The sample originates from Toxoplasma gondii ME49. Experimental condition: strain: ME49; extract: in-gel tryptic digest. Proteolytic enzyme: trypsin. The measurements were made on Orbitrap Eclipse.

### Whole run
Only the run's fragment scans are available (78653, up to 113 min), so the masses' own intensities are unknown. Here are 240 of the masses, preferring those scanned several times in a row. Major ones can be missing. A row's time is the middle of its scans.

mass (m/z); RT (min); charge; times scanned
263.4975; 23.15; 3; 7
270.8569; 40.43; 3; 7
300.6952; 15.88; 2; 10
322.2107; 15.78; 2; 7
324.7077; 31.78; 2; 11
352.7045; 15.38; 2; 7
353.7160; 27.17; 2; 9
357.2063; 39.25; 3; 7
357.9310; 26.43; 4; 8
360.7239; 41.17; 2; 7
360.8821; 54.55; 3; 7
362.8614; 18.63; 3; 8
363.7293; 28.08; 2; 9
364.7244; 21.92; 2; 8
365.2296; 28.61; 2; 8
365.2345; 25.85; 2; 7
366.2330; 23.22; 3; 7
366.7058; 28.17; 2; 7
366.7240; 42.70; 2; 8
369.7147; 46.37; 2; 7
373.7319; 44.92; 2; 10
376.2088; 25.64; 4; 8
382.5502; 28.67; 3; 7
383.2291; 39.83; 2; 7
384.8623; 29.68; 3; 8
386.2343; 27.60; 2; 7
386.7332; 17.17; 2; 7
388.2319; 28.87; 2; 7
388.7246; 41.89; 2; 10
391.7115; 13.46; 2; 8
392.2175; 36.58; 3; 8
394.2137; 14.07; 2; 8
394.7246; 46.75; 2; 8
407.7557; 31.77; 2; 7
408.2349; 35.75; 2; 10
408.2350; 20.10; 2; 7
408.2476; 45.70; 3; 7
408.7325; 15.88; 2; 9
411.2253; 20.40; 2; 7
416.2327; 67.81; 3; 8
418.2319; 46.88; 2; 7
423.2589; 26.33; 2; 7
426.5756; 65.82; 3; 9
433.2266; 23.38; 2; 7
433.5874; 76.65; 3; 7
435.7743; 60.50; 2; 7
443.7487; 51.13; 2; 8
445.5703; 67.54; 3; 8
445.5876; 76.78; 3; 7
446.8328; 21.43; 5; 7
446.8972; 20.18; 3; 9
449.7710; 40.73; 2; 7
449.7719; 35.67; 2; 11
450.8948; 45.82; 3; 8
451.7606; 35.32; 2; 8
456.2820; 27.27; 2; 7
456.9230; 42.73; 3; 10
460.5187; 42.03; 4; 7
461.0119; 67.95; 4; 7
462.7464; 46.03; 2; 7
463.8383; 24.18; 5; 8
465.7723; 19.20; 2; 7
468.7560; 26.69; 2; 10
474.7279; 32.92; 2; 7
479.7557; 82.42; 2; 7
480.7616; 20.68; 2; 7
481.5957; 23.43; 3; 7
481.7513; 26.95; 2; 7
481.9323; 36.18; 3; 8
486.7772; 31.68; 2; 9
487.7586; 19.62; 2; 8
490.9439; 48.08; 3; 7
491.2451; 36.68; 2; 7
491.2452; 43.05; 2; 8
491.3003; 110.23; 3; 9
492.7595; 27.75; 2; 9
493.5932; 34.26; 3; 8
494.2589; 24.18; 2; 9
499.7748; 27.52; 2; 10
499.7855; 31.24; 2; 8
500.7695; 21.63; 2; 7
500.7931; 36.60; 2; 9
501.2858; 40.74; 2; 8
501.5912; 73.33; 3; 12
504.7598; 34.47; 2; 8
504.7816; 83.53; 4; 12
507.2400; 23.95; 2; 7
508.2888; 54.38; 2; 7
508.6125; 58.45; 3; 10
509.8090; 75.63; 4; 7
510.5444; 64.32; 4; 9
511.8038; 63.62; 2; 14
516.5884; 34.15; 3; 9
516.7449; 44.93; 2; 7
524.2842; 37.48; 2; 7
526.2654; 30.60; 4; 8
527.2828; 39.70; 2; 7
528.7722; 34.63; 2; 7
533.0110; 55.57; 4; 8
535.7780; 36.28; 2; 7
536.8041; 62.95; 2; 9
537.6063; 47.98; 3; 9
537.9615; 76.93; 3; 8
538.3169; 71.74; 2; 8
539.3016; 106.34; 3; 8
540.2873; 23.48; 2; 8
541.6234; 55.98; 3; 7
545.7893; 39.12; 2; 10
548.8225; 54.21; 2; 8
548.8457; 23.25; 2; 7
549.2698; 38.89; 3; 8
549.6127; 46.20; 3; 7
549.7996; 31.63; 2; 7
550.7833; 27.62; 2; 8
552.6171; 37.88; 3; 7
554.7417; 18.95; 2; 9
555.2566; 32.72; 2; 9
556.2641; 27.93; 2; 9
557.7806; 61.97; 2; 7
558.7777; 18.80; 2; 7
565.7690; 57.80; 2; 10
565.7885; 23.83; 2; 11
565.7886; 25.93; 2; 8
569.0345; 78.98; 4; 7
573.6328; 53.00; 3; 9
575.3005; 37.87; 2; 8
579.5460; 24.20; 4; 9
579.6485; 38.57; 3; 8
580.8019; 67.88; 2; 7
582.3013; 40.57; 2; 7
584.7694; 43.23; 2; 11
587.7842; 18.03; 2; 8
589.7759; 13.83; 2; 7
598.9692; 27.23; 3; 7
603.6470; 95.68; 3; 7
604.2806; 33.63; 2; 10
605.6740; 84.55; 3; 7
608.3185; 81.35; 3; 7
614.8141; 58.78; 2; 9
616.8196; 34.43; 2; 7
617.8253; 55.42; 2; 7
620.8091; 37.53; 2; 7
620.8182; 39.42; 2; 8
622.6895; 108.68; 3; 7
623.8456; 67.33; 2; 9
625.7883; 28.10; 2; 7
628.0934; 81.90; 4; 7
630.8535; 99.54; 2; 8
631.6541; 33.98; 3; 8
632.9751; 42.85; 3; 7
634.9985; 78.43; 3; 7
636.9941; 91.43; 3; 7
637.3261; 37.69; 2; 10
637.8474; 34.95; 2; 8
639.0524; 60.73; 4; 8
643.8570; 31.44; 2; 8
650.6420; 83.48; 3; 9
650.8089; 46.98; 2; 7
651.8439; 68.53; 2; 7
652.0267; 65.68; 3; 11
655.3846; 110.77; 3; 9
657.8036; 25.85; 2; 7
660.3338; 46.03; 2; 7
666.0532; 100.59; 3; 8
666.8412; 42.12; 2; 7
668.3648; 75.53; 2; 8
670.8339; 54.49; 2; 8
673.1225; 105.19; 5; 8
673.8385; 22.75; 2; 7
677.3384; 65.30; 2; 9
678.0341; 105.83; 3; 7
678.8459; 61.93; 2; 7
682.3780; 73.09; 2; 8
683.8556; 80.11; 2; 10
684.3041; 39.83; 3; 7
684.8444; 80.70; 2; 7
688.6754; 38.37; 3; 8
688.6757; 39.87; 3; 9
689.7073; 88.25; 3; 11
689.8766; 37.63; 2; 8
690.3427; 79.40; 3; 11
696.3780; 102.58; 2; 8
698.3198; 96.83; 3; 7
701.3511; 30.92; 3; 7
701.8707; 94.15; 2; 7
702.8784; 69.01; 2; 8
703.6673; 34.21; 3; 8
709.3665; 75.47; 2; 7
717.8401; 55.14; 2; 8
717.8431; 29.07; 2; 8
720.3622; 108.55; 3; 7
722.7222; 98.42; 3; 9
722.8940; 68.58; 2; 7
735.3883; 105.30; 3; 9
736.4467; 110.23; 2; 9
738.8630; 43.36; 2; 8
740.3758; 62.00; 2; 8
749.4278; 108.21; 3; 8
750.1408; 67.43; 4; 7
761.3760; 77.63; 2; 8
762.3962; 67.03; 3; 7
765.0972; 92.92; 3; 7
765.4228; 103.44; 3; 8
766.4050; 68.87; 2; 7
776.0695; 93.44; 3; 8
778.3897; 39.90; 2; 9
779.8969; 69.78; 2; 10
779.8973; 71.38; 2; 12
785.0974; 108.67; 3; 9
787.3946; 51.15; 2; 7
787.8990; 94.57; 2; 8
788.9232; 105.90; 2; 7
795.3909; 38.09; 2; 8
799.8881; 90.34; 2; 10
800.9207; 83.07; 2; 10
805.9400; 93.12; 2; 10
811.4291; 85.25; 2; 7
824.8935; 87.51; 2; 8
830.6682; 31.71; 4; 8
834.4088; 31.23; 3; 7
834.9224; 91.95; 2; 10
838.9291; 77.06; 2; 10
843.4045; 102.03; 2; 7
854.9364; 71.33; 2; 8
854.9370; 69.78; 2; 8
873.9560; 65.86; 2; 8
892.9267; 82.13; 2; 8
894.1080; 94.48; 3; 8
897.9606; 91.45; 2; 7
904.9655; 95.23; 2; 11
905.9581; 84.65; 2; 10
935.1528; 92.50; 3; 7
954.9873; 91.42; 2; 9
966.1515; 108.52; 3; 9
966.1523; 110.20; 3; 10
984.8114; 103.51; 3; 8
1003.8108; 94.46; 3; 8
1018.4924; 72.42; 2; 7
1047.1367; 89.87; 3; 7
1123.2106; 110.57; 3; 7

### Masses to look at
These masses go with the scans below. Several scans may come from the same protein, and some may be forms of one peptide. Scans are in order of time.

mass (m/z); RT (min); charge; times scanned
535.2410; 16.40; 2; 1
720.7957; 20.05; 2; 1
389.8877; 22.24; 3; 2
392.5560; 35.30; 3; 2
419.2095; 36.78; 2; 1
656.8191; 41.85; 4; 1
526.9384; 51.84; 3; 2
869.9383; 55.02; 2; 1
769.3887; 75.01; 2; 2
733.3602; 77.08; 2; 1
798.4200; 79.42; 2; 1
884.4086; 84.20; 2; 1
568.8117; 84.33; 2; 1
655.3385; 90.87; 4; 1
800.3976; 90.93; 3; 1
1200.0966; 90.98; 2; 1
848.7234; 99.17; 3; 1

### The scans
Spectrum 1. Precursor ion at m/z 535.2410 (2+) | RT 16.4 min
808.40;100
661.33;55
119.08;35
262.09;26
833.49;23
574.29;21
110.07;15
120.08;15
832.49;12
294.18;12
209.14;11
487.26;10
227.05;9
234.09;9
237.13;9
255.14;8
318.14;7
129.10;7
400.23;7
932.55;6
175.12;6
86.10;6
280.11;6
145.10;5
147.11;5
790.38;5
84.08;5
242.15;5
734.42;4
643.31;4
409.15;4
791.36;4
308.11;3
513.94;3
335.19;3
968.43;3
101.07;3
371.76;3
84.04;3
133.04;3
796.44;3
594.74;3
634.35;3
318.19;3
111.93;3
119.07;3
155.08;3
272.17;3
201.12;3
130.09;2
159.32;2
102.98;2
Rank 1: TC[+57.0215]FSSSGAPR (confidence 99%)
Fragment annotation:
Imm-F 120.08
Imm-C(cam) 133.04
y1 175.12
a2 234.09
y2-NH3 255.14
b2 262.09
y2 272.17
internal C[+57.0215]F-CO 280.11
internal C[+57.0215]F 308.11
y4 400.23
b3 409.15
y5 487.26
y6 574.29
y7-H2O 643.31
y7 661.33
y8-H2O 790.38
y8 808.40
y9 968.43

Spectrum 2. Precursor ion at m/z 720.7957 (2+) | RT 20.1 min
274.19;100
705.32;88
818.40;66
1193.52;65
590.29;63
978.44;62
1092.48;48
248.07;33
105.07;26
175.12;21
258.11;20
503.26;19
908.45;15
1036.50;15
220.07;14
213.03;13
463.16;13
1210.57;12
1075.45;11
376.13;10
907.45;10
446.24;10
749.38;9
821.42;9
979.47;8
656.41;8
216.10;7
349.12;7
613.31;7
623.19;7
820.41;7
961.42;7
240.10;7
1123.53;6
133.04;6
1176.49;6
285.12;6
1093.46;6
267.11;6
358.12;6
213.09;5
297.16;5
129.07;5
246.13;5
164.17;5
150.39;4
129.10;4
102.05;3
Rank 1: SC[+57.0215]TNC[+57.0215]LDSGGDVR (confidence 99%)
Fragment annotation:
Imm-C(cam) 133.04
y1 175.12
internal TN 216.10
a2 220.07
b2 248.07
y2 274.19
b3 349.12
internal C[+57.0215]TN 376.13
y4 446.24
b4 463.16
y5 503.26
y6 590.29
b5 623.19
y7 705.32
y8 818.40
y9 978.44
y10-NH3 1075.45
y10 1092.48
y11-NH3 1176.49
y11 1193.52

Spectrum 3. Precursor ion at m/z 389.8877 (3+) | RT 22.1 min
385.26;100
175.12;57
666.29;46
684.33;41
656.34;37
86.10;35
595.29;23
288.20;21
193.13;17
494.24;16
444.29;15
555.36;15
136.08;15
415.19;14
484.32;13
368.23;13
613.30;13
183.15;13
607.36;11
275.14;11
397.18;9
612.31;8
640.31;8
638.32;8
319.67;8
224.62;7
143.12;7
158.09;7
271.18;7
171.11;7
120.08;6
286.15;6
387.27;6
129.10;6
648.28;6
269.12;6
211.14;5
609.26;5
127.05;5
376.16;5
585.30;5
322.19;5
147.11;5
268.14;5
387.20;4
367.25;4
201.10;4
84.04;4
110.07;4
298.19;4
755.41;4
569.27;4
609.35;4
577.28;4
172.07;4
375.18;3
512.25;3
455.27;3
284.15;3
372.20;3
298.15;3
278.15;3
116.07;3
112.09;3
Rank 1: EREPTAVPLR (confidence 99%)
Fragment annotation:
Imm-E-H2O 84.04
Imm-L/I 86.10
Imm-R-NH3 112.09
internal AV-CO 143.12
y1-NH3 158.09
internal AV 171.11
y1 175.12
internal PL-CO 183.15
y3^2+ 193.13
internal PL 211.14
b2-H2O 268.14
b2-NH3 269.12
y2-NH3 271.18
b2 286.15
y2 288.20
b5-H2O^2+ 298.15
y3-H2O 367.25
y3-NH3 368.23
y3 385.26
a3 387.20
b3-H2O 397.18
b3 415.19
y4 484.32
b4-H2O 494.24
b4 512.25
y5 555.36
a5 585.30
b5-H2O 595.29
b5 613.30
a6 656.34
b6 684.33

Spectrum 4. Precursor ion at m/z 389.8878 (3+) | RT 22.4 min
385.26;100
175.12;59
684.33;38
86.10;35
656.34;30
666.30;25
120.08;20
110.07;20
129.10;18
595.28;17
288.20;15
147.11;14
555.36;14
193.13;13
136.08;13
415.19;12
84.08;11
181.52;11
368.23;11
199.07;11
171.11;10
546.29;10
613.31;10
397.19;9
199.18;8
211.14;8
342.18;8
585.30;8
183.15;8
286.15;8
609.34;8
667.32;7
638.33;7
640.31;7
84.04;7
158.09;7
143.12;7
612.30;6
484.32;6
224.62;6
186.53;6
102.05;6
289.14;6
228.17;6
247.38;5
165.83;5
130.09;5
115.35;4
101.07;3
The same precursor as scan 3 and at about the same time. Shared peaks include that scan's b5, b6, y1, y2, y3, y3^2+, y4 and y5.
Rank 1: EREPTAVPLR (confidence 99%)
Fragment annotation:
Imm-E-H2O 84.04
Imm-L/I 86.10
a1 102.05
internal AV-CO 143.12
y1-NH3 158.09
internal AV 171.11
y1 175.12
internal PL-CO 183.15
y3^2+ 193.13
internal PL 211.14
b2 286.15
y2 288.20
y3-NH3 368.23
y3 385.26
b3-H2O 397.19
b3 415.19
y4 484.32
y5 555.36
a5 585.30
b5-H2O 595.28
b5 613.31
a6 656.34
b6 684.33

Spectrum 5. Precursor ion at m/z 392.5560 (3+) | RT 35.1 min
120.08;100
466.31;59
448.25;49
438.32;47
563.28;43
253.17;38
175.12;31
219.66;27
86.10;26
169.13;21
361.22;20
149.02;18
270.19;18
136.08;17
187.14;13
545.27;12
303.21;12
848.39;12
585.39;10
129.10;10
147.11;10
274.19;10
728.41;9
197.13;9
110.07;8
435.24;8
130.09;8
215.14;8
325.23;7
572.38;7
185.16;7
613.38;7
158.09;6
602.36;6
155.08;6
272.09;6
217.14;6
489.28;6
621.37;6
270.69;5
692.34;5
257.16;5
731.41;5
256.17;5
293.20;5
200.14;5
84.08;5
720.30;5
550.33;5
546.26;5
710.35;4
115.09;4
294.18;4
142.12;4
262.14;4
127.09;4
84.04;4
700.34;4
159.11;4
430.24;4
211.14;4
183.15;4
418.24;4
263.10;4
Rank 1: LRPVFDSSVR (confidence 99%)
Fragment annotation:
Imm-L/I 86.10
Imm-F 120.08
b2-NH3^2+ 127.09
y1-NH3 158.09
internal PV-CO 169.13
y1 175.12
internal PV 197.13
b2-NH3 253.17
y2-NH3 257.16
internal FD 263.10
b2 270.19
y2 274.19
y3 361.22
y4-H2O 430.24
a4 438.32
y4 448.25
b4 466.31
y5-H2O 545.27
y5 563.28
a5 585.39
b5 613.38
y6-H2O 692.34
y6 710.35
b6 728.41

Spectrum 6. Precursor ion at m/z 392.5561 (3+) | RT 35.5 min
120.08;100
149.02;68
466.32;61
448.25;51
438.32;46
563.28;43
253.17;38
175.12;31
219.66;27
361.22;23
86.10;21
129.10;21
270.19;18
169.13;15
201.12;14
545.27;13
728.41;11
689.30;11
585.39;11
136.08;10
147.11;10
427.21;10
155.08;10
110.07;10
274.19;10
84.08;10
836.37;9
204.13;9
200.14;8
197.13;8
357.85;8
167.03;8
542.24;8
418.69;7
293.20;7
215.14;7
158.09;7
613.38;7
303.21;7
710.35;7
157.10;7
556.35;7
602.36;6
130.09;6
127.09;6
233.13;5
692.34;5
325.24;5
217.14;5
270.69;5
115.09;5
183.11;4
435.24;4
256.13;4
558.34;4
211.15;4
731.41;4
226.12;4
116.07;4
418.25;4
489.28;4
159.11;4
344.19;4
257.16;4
Same precursor as scan 5 and at about the same time. Shared peaks include that scan's b5, b6, y1, y2, y3, y4, y5 and y6.
Rank 1: LRPVFDSSVR (confidence 99%)
Fragment annotation:
Imm-L/I 86.10
Imm-F 120.08
b2-NH3^2+ 127.09
y1-NH3 158.09
internal PV-CO 169.13
y1 175.12
internal PV 197.13
b2-NH3 253.17
y2-NH3 257.16
b2 270.19
y2 274.19
y3-NH3 344.19
y3 361.22
a4 438.32
y4 448.25
b4 466.32
y5-H2O 545.27
y5 563.28
a5 585.39
b5 613.38
y6-H2O 692.34
y6 710.35
b6 728.41

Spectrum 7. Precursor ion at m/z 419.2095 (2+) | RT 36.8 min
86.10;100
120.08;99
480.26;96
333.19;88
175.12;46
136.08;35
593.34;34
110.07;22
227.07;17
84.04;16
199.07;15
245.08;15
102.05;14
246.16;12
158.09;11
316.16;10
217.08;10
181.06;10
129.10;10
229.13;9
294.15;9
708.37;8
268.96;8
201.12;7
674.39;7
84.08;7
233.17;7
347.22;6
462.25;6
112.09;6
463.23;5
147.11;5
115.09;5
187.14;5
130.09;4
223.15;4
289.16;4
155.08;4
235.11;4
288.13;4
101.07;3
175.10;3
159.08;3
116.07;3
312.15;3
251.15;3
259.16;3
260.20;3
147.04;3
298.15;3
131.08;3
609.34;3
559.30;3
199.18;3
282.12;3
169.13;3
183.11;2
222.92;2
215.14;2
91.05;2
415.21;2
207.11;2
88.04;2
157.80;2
Rank 1: EDLFSAR (confidence 99%)
Fragment annotation:
Imm-E-H2O 84.04
Imm-L/I 86.10
Imm-D 88.04
a1 102.05
Imm-R-NH3 112.09
Imm-F 120.08
internal SA-CO 131.08
y1-NH3 158.09
internal SA 159.08
y1 175.12
internal FS-CO 207.11
a2 217.08
b2-H2O 227.07
y2-NH3 229.13
internal FS 235.11
b2 245.08
y2 246.16
y3-NH3 316.16
y3 333.19
y4-H2O 462.25
y4-NH3 463.23
y4 480.26
y5 593.34
y6 708.37

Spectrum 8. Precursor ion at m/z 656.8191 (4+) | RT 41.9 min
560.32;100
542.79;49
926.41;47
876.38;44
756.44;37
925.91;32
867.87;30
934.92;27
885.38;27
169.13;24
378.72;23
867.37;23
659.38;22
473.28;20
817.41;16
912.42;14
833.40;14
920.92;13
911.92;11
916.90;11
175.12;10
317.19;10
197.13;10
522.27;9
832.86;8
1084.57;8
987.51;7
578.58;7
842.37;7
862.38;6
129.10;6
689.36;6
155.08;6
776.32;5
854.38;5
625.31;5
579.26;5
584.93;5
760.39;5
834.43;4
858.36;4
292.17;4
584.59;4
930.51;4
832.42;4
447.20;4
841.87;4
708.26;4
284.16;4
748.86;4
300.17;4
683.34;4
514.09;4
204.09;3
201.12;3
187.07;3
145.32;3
Rank 1: EGGEESHKEDARDELSVPVSGVAAR (confidence 90%)
Fragment annotation:
internal VP-CO 169.13
y1 175.12
b2 187.07
internal VP 197.13
internal LS 201.12
internal SVP 284.16
y3-NH3 300.17
y3 317.19
y8^2+ 378.72
y5 473.28
y6 560.32
y7 659.38
b7-H2O 708.26
y8 756.44
b14-H2O^2+ 776.32
b15-H2O^2+ 832.86
b15^2+ 841.87
b15^2+ isotope 842.37
b16-H2O^2+ 876.38
b16^2+ 885.38
b17-H2O^2+ 925.91
b17-NH3^2+ 926.41
b17^2+ 934.92

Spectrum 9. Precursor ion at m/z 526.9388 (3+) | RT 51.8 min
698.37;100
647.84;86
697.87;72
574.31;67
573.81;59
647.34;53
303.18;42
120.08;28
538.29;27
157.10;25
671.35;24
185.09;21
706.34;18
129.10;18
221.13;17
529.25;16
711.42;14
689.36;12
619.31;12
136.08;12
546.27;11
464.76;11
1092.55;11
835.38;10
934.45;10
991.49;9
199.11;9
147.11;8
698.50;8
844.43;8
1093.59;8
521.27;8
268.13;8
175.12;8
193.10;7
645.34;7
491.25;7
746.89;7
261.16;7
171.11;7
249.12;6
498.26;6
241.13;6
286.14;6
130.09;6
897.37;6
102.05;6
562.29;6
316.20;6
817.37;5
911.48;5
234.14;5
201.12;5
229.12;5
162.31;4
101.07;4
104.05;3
Rank 1: SPTFAFTRPVGDAGR (confidence 99%)
Fragment annotation:
Imm-F 120.08
a2 157.10
internal PT-CO 171.11
y1 175.12
b2 185.09
internal PT 199.11
internal TF-CO 221.13
internal TF 249.12
b3-H2O 268.13
b3 286.14
y3 303.18
y9^2+ 464.76
y10^2+ 538.29
y11^2+ 573.81
y11^2+ isotope 574.31
y12^2+ 647.34
y7 671.35
y13^2+ 697.87
y13^2+ isotope 698.37
y9-NH3 911.48

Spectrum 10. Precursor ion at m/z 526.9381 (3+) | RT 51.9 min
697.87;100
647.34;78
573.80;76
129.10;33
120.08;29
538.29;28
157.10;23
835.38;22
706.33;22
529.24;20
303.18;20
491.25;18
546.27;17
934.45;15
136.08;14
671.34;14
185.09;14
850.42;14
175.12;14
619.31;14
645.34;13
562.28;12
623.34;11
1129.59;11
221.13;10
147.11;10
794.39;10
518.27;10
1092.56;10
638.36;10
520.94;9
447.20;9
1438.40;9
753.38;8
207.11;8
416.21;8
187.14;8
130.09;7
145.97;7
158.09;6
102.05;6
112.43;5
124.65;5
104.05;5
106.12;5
The same precursor as scan 9 and at about the same time. Recurring here: that scan's b2, y1, y3, y7, y10^2+, y11^2+, y12^2+ and y13^2+.
Rank 1: SPTFAFTRPVGDAGR (confidence 99%)
Fragment annotation:
Imm-F 120.08
a2 157.10
y1-NH3 158.09
y1 175.12
b2 185.09
y3 303.18
precursor-H2O^3+ 520.94
y10^2+ 538.29
y11^2+ 573.80
y12^2+ 647.34
y7 671.34
y13^2+ 697.87
y11-NH3 1129.59

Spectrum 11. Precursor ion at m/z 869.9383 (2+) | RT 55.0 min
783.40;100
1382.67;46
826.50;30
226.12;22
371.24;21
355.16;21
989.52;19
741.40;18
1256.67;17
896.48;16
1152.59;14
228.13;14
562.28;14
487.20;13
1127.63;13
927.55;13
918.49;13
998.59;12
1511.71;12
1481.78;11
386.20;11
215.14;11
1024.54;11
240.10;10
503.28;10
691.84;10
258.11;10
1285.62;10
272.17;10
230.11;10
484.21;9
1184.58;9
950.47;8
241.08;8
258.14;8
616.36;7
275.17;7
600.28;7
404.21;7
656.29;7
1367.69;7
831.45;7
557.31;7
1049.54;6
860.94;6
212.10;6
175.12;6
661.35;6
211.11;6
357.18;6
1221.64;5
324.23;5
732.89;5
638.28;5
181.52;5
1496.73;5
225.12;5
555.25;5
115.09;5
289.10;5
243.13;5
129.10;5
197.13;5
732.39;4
Rank 1: QEPQEEATPLLVEQK (confidence 90%)
Fragment annotation:
y1-H2O 129.10
a2 230.11
b2-H2O 240.10
b2-NH3 241.08
b2 258.11
y2-NH3 258.14
y2 275.17
internal PLL 324.23
b3 355.16
internal VEQ 357.18
y3-H2O 386.20
y3 404.21
internal EPQE 484.21
y4 503.28
y5 616.36
internal PQEEAT 656.29
y13-H2O^2+ 732.39
y13-NH3^2+ 732.89
y13^2+ 741.40
y7 826.50
precursor-H2O^2+ 860.94
y8 927.55
y9 998.59
y10 1127.63
y11 1256.67
y12-NH3 1367.69
y13 1481.78

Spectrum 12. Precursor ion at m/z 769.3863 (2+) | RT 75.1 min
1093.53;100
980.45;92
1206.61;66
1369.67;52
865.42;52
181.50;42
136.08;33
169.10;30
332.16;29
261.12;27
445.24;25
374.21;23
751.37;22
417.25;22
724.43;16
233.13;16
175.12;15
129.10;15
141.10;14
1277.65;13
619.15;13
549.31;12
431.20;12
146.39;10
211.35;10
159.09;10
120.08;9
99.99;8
Rank 1: APYLLDNSDVQFR (confidence 99%)
Fragment annotation:
Imm-F 120.08
Imm-Y 136.08
a2 141.10
b2 169.10
y1 175.12
internal PY-CO 233.13
internal PY 261.12
b3 332.16
internal PYL 374.21
a4 417.25
b4 445.24
y4 549.31
y6 751.37
y7 865.42
y8 980.45
y9 1093.53
y10 1206.61
y11 1369.67

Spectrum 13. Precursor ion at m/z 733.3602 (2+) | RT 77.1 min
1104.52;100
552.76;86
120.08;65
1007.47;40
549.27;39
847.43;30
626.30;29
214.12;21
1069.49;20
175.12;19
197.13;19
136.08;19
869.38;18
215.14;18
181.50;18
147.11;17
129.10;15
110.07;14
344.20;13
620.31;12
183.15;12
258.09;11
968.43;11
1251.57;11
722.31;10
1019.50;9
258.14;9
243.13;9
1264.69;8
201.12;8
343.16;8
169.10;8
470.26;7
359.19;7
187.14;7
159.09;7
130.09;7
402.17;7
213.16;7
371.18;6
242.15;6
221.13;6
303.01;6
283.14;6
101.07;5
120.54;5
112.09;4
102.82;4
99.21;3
Rank 1: LTFPC[+57.0215]LNAPSSMK (confidence 99%)
Fragment annotation:
Imm-F 120.08
y1-H2O 129.10
y1-NH3 130.09
y1 147.11
internal AP 169.10
a2 187.14
b2-H2O 197.13
b2 215.14
internal PC[+57.0215] 258.09
internal NAP 283.14
b3-H2O 344.20
y5 549.27
y10^2+ 552.76
y6 620.31
y11^2+ 626.30
y8 847.43
y9 1007.47
y10 1104.52
y11 1251.57

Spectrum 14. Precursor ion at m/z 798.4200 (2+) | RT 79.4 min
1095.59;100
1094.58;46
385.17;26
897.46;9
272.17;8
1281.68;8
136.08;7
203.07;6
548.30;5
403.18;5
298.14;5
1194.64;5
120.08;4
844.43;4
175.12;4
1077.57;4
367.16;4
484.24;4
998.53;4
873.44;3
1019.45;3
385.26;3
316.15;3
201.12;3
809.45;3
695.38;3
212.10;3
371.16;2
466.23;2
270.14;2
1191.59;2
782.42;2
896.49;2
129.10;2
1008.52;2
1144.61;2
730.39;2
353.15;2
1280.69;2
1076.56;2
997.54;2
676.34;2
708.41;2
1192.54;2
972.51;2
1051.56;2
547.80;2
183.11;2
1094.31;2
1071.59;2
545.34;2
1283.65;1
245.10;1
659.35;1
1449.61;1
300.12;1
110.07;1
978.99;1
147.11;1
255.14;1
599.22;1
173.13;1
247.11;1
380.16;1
Rank 1: DSLSVPTSTYASVLR (confidence 99%)
Fragment annotation:
Imm-Y 136.08
y1 175.12
b2 203.07
b3-H2O 298.14
b3 316.15
b4-H2O 385.17
b4 403.18
b5-H2O 484.24
y5 545.34
y10^2+ 547.80
y6 708.41
y7 809.45
y8 896.49
y9 997.54
y10-H2O 1076.56
y10-NH3 1077.57
y10 1094.58
y12 1280.69

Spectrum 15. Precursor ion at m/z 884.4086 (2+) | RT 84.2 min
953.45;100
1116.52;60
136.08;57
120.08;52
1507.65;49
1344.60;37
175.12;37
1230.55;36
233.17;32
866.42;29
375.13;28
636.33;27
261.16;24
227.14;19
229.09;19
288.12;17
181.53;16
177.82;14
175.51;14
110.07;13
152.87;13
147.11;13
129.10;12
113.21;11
Rank 1: FLYNNYSTEQFWR (confidence 99%)
Fragment annotation:
Imm-F 120.08
Imm-Y 136.08
y1 175.12
internal NN 229.09
a2 233.17
b2 261.16
y4 636.33
y6 866.42
y7 953.45
y8 1116.52
y9 1230.55
y10 1344.60
y11 1507.65

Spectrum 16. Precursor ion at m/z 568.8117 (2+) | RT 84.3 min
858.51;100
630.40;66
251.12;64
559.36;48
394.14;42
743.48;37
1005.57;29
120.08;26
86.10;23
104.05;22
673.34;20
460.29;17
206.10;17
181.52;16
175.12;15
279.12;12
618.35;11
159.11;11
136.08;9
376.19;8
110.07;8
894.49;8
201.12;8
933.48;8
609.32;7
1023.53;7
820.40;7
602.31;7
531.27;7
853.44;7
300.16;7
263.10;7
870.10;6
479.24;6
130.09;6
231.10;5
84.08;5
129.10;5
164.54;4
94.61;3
Rank 1: MFDLAVATLR (confidence 99%)
Fragment annotation:
Imm-L/I 86.10
Imm-M 104.05
Imm-F 120.08
y1 175.12
a2 251.12
internal FD 263.10
b2 279.12
internal DLA 300.16
internal FDL 376.19
b3 394.14
y4 460.29
y5 559.36
y6 630.40
y7 743.48
y8 858.51
y9 1005.57

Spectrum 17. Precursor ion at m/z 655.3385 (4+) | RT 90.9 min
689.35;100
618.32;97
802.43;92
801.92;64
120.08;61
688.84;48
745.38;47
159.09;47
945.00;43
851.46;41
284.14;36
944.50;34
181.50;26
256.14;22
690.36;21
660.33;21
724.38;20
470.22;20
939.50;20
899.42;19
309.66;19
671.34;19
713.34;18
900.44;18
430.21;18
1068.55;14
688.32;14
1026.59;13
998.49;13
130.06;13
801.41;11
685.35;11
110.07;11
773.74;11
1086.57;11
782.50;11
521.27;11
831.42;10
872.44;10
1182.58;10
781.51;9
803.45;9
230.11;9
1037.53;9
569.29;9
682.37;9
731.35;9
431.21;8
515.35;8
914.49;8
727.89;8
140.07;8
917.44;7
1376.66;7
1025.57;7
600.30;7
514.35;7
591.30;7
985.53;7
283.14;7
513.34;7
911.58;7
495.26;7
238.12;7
Rank 1: QTAFPWWVLLGHNEHIAPSTASR (confidence 99%)
Fragment annotation:
Imm-H 110.07
Imm-F 120.08
Imm-W 159.09
b2 230.11
internal PW-CO 256.14
b3-H2O 283.14
internal PW 284.14
y6^2+ 309.66
b4-H2O 430.21
internal FPW 431.21
internal PWW 470.22
y5 521.27
internal PWWV 569.29
y6 618.32
y12^2+ 660.33
y7-H2O 671.34
internal PWWVL 682.37
y13^2+ 688.84
y7 689.35
b6-H2O 713.34
y19^3+ 724.38
b6 731.35
y14^2+ 745.38
y15^2+ 801.92
y15^2+ isotope 802.43
b14-H2O^2+ 831.42
y16^2+ 851.46
b7-H2O 899.42
b15-NH3^2+ 900.44
b7 917.44
y9 939.50
y17^2+ 944.50
y17^2+ isotope 945.00
b8-H2O 998.49
y18^2+ 1037.53
y10 1068.55
y11 1182.58
y13 1376.66

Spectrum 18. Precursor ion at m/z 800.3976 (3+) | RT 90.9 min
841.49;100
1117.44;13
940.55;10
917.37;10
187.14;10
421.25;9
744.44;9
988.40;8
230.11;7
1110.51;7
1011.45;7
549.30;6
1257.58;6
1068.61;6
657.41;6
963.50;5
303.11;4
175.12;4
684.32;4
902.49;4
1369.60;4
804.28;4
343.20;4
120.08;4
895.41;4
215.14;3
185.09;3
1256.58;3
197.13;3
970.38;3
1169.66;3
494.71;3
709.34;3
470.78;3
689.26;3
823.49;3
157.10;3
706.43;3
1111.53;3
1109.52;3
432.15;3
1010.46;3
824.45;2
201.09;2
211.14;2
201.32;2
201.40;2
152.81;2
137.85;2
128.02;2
Rank 1: AAC[+57.0215]EQEDLAELTQVPSGGAALLR (confidence 99%)
Fragment annotation:
internal PS-CO 157.10
y1 175.12
internal PS 185.09
internal VP 197.13
internal AE 201.09
internal TQ 230.11
b3 303.11
y9^2+ 421.25
b4 432.15
y10^2+ 470.78
y7 657.41
b6 689.26
y8 744.44
b7 804.28
y9-H2O 823.49
y9-NH3 824.45
y9 841.49
b8 917.37
y10 940.55
b9-H2O 970.38
b9 988.40
y11 1068.61
b10 1117.44
y12 1169.66
Probable co-eluting peptide: TIQFVDWC[+57.0215]PTGFK (2+), giving b2 215.14, y5 549.30, y6 709.34, y7 895.41, y10 1256.58

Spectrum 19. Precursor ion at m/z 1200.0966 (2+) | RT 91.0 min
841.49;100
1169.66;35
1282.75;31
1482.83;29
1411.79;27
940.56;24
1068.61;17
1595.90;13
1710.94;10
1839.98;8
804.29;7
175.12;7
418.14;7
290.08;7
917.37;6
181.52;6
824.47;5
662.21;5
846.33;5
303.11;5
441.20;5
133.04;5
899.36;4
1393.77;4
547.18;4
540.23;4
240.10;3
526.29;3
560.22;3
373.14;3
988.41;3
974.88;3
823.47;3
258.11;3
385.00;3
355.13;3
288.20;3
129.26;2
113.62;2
The same neutral mass as scan 18, in a different charge state and at about the same time. Shared peaks include that scan's b7, b8, b9, y1, y9, y10, y11 and y12.
Rank 1: AAC[+57.0215]EQEDLAELTQVPSGGAALLR (confidence 99%)
Fragment annotation:
Imm-C(cam) 133.04
y1 175.12
internal EQ-H2O 240.10
internal EQ 258.11
y2 288.20
internal C[+57.0215]E 290.08
b3 303.11
internal QED-H2O 355.13
internal QED 373.14
internal C[+57.0215]EQ 418.14
internal C[+57.0215]EQE 547.18
b5 560.22
b7 804.29
y9-H2O 823.47
y9-NH3 824.47
y9 841.49
b8-H2O 899.36
b8 917.37
y10 940.56
b9 988.41
y11 1068.61
y12 1169.66
y13 1282.75
y14-H2O 1393.77
y14 1411.79
y15 1482.83
y16 1595.90
y17 1710.94
y18 1839.98

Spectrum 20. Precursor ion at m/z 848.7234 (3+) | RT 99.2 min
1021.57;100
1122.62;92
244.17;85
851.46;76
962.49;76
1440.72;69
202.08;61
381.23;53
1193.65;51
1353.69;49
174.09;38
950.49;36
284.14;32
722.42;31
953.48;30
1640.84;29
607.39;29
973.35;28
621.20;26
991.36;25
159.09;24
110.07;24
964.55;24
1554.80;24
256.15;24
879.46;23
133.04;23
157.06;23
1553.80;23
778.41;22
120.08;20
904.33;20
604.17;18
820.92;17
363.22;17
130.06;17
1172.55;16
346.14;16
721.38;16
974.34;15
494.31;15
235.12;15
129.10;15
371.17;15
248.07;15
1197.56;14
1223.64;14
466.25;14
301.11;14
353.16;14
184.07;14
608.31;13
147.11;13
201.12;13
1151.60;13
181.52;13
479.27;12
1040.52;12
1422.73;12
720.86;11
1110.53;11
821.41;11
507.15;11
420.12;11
Rank 1: NSGSC[+57.0215]DPWSLSC[+57.0215]ATGLEDLLHPK (confidence 99%)
Fragment annotation:
Imm-H 110.07
y1-H2O 129.10
Imm-C(cam) 133.04
y1 147.11
Imm-W 159.09
a2 174.09
b2-H2O 184.07
internal SL 201.12
b2 202.08
internal HP 235.12
y2 244.17
internal SC[+57.0215] 248.07
internal PW-CO 256.15
internal PW 284.14
b4 346.14
internal PWS-H2O 353.16
y3-H2O 363.22
internal PWS 371.17
y3 381.23
internal GSC[+57.0215]D 420.12
y4 494.31
b6-NH3 604.17
y5 607.39
b6 621.20
y13^2+ 720.86
y6 722.42
y15^2+ 820.92
y7 851.46
b8 904.33
y17-H2O^2+ 953.48
y17^2+ 962.49
y8 964.55
b9-H2O 973.35
b9-NH3 974.34
b9 991.36
y9 1021.57
y10 1122.62
y11 1193.65
y12 1353.69
y13 1440.72
y14 1553.80
y14 isotope 1554.80
y15 1640.84

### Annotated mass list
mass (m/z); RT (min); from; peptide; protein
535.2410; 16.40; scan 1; TC[+57.0215]FSSSGAPR; Uncharacterized protein (S8FDU5)
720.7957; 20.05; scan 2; SC[+57.0215]TNC[+57.0215]LDSGGDVR; Uncharacterized protein (S8FDU5)
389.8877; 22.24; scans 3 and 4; EREPTAVPLR; Uncharacterized protein (S8FDU5)
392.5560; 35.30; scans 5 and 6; LRPVFDSSVR; Uncharacterized protein (S8FDU5)
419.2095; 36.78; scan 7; EDLFSAR; Uncharacterized protein (S8FDU5)
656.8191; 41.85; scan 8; EGGEESHKEDARDELSVPVSGVAAR; Uncharacterized protein (S8FDU5)
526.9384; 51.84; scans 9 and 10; SPTFAFTRPVGDAGR; Uncharacterized protein (S8FDU5)
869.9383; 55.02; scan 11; QEPQEEATPLLVEQK; Uncharacterized protein (S8FDU5)
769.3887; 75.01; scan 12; APYLLDNSDVQFR; Uncharacterized protein (S8FDU5)
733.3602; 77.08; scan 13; LTFPC[+57.0215]LNAPSSMK; Uncharacterized protein (S8FDU5)
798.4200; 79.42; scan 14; DSLSVPTSTYASVLR; Uncharacterized protein (S8FDU5)
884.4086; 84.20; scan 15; FLYNNYSTEQFWR; Uncharacterized protein (S8FDU5)
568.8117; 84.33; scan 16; MFDLAVATLR; Uncharacterized protein (S8FDU5)
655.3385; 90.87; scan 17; QTAFPWWVLLGHNEHIAPSTASR; Uncharacterized protein (S8FDU5)
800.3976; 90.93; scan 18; AAC[+57.0215]EQEDLAELTQVPSGGAALLR; Uncharacterized protein (S8FDU5)
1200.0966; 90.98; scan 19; AAC[+57.0215]EQEDLAELTQVPSGGAALLR; Uncharacterized protein (S8FDU5)
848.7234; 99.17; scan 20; NSGSC[+57.0215]DPWSLSC[+57.0215]ATGLEDLLHPK; Uncharacterized protein (S8FDU5)

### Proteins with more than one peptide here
- Scans 1, 2, 3, 4, 5, 6, 7, 8, 9, 10, 11, 12, 13, 14, 15, 16, 17, 18, 19 and 20: 16 peptides of Uncharacterized protein (TGME49_252340, S8FDU5). These scans cover residues 48-60, 67-76, 140-146, 195-204, 211-223, 283-305, 571-585, 610-642, 663-685, 703-717, 745-769, 897-909, 930-939, 956-970 and 1199-1211 of its 1243 residues.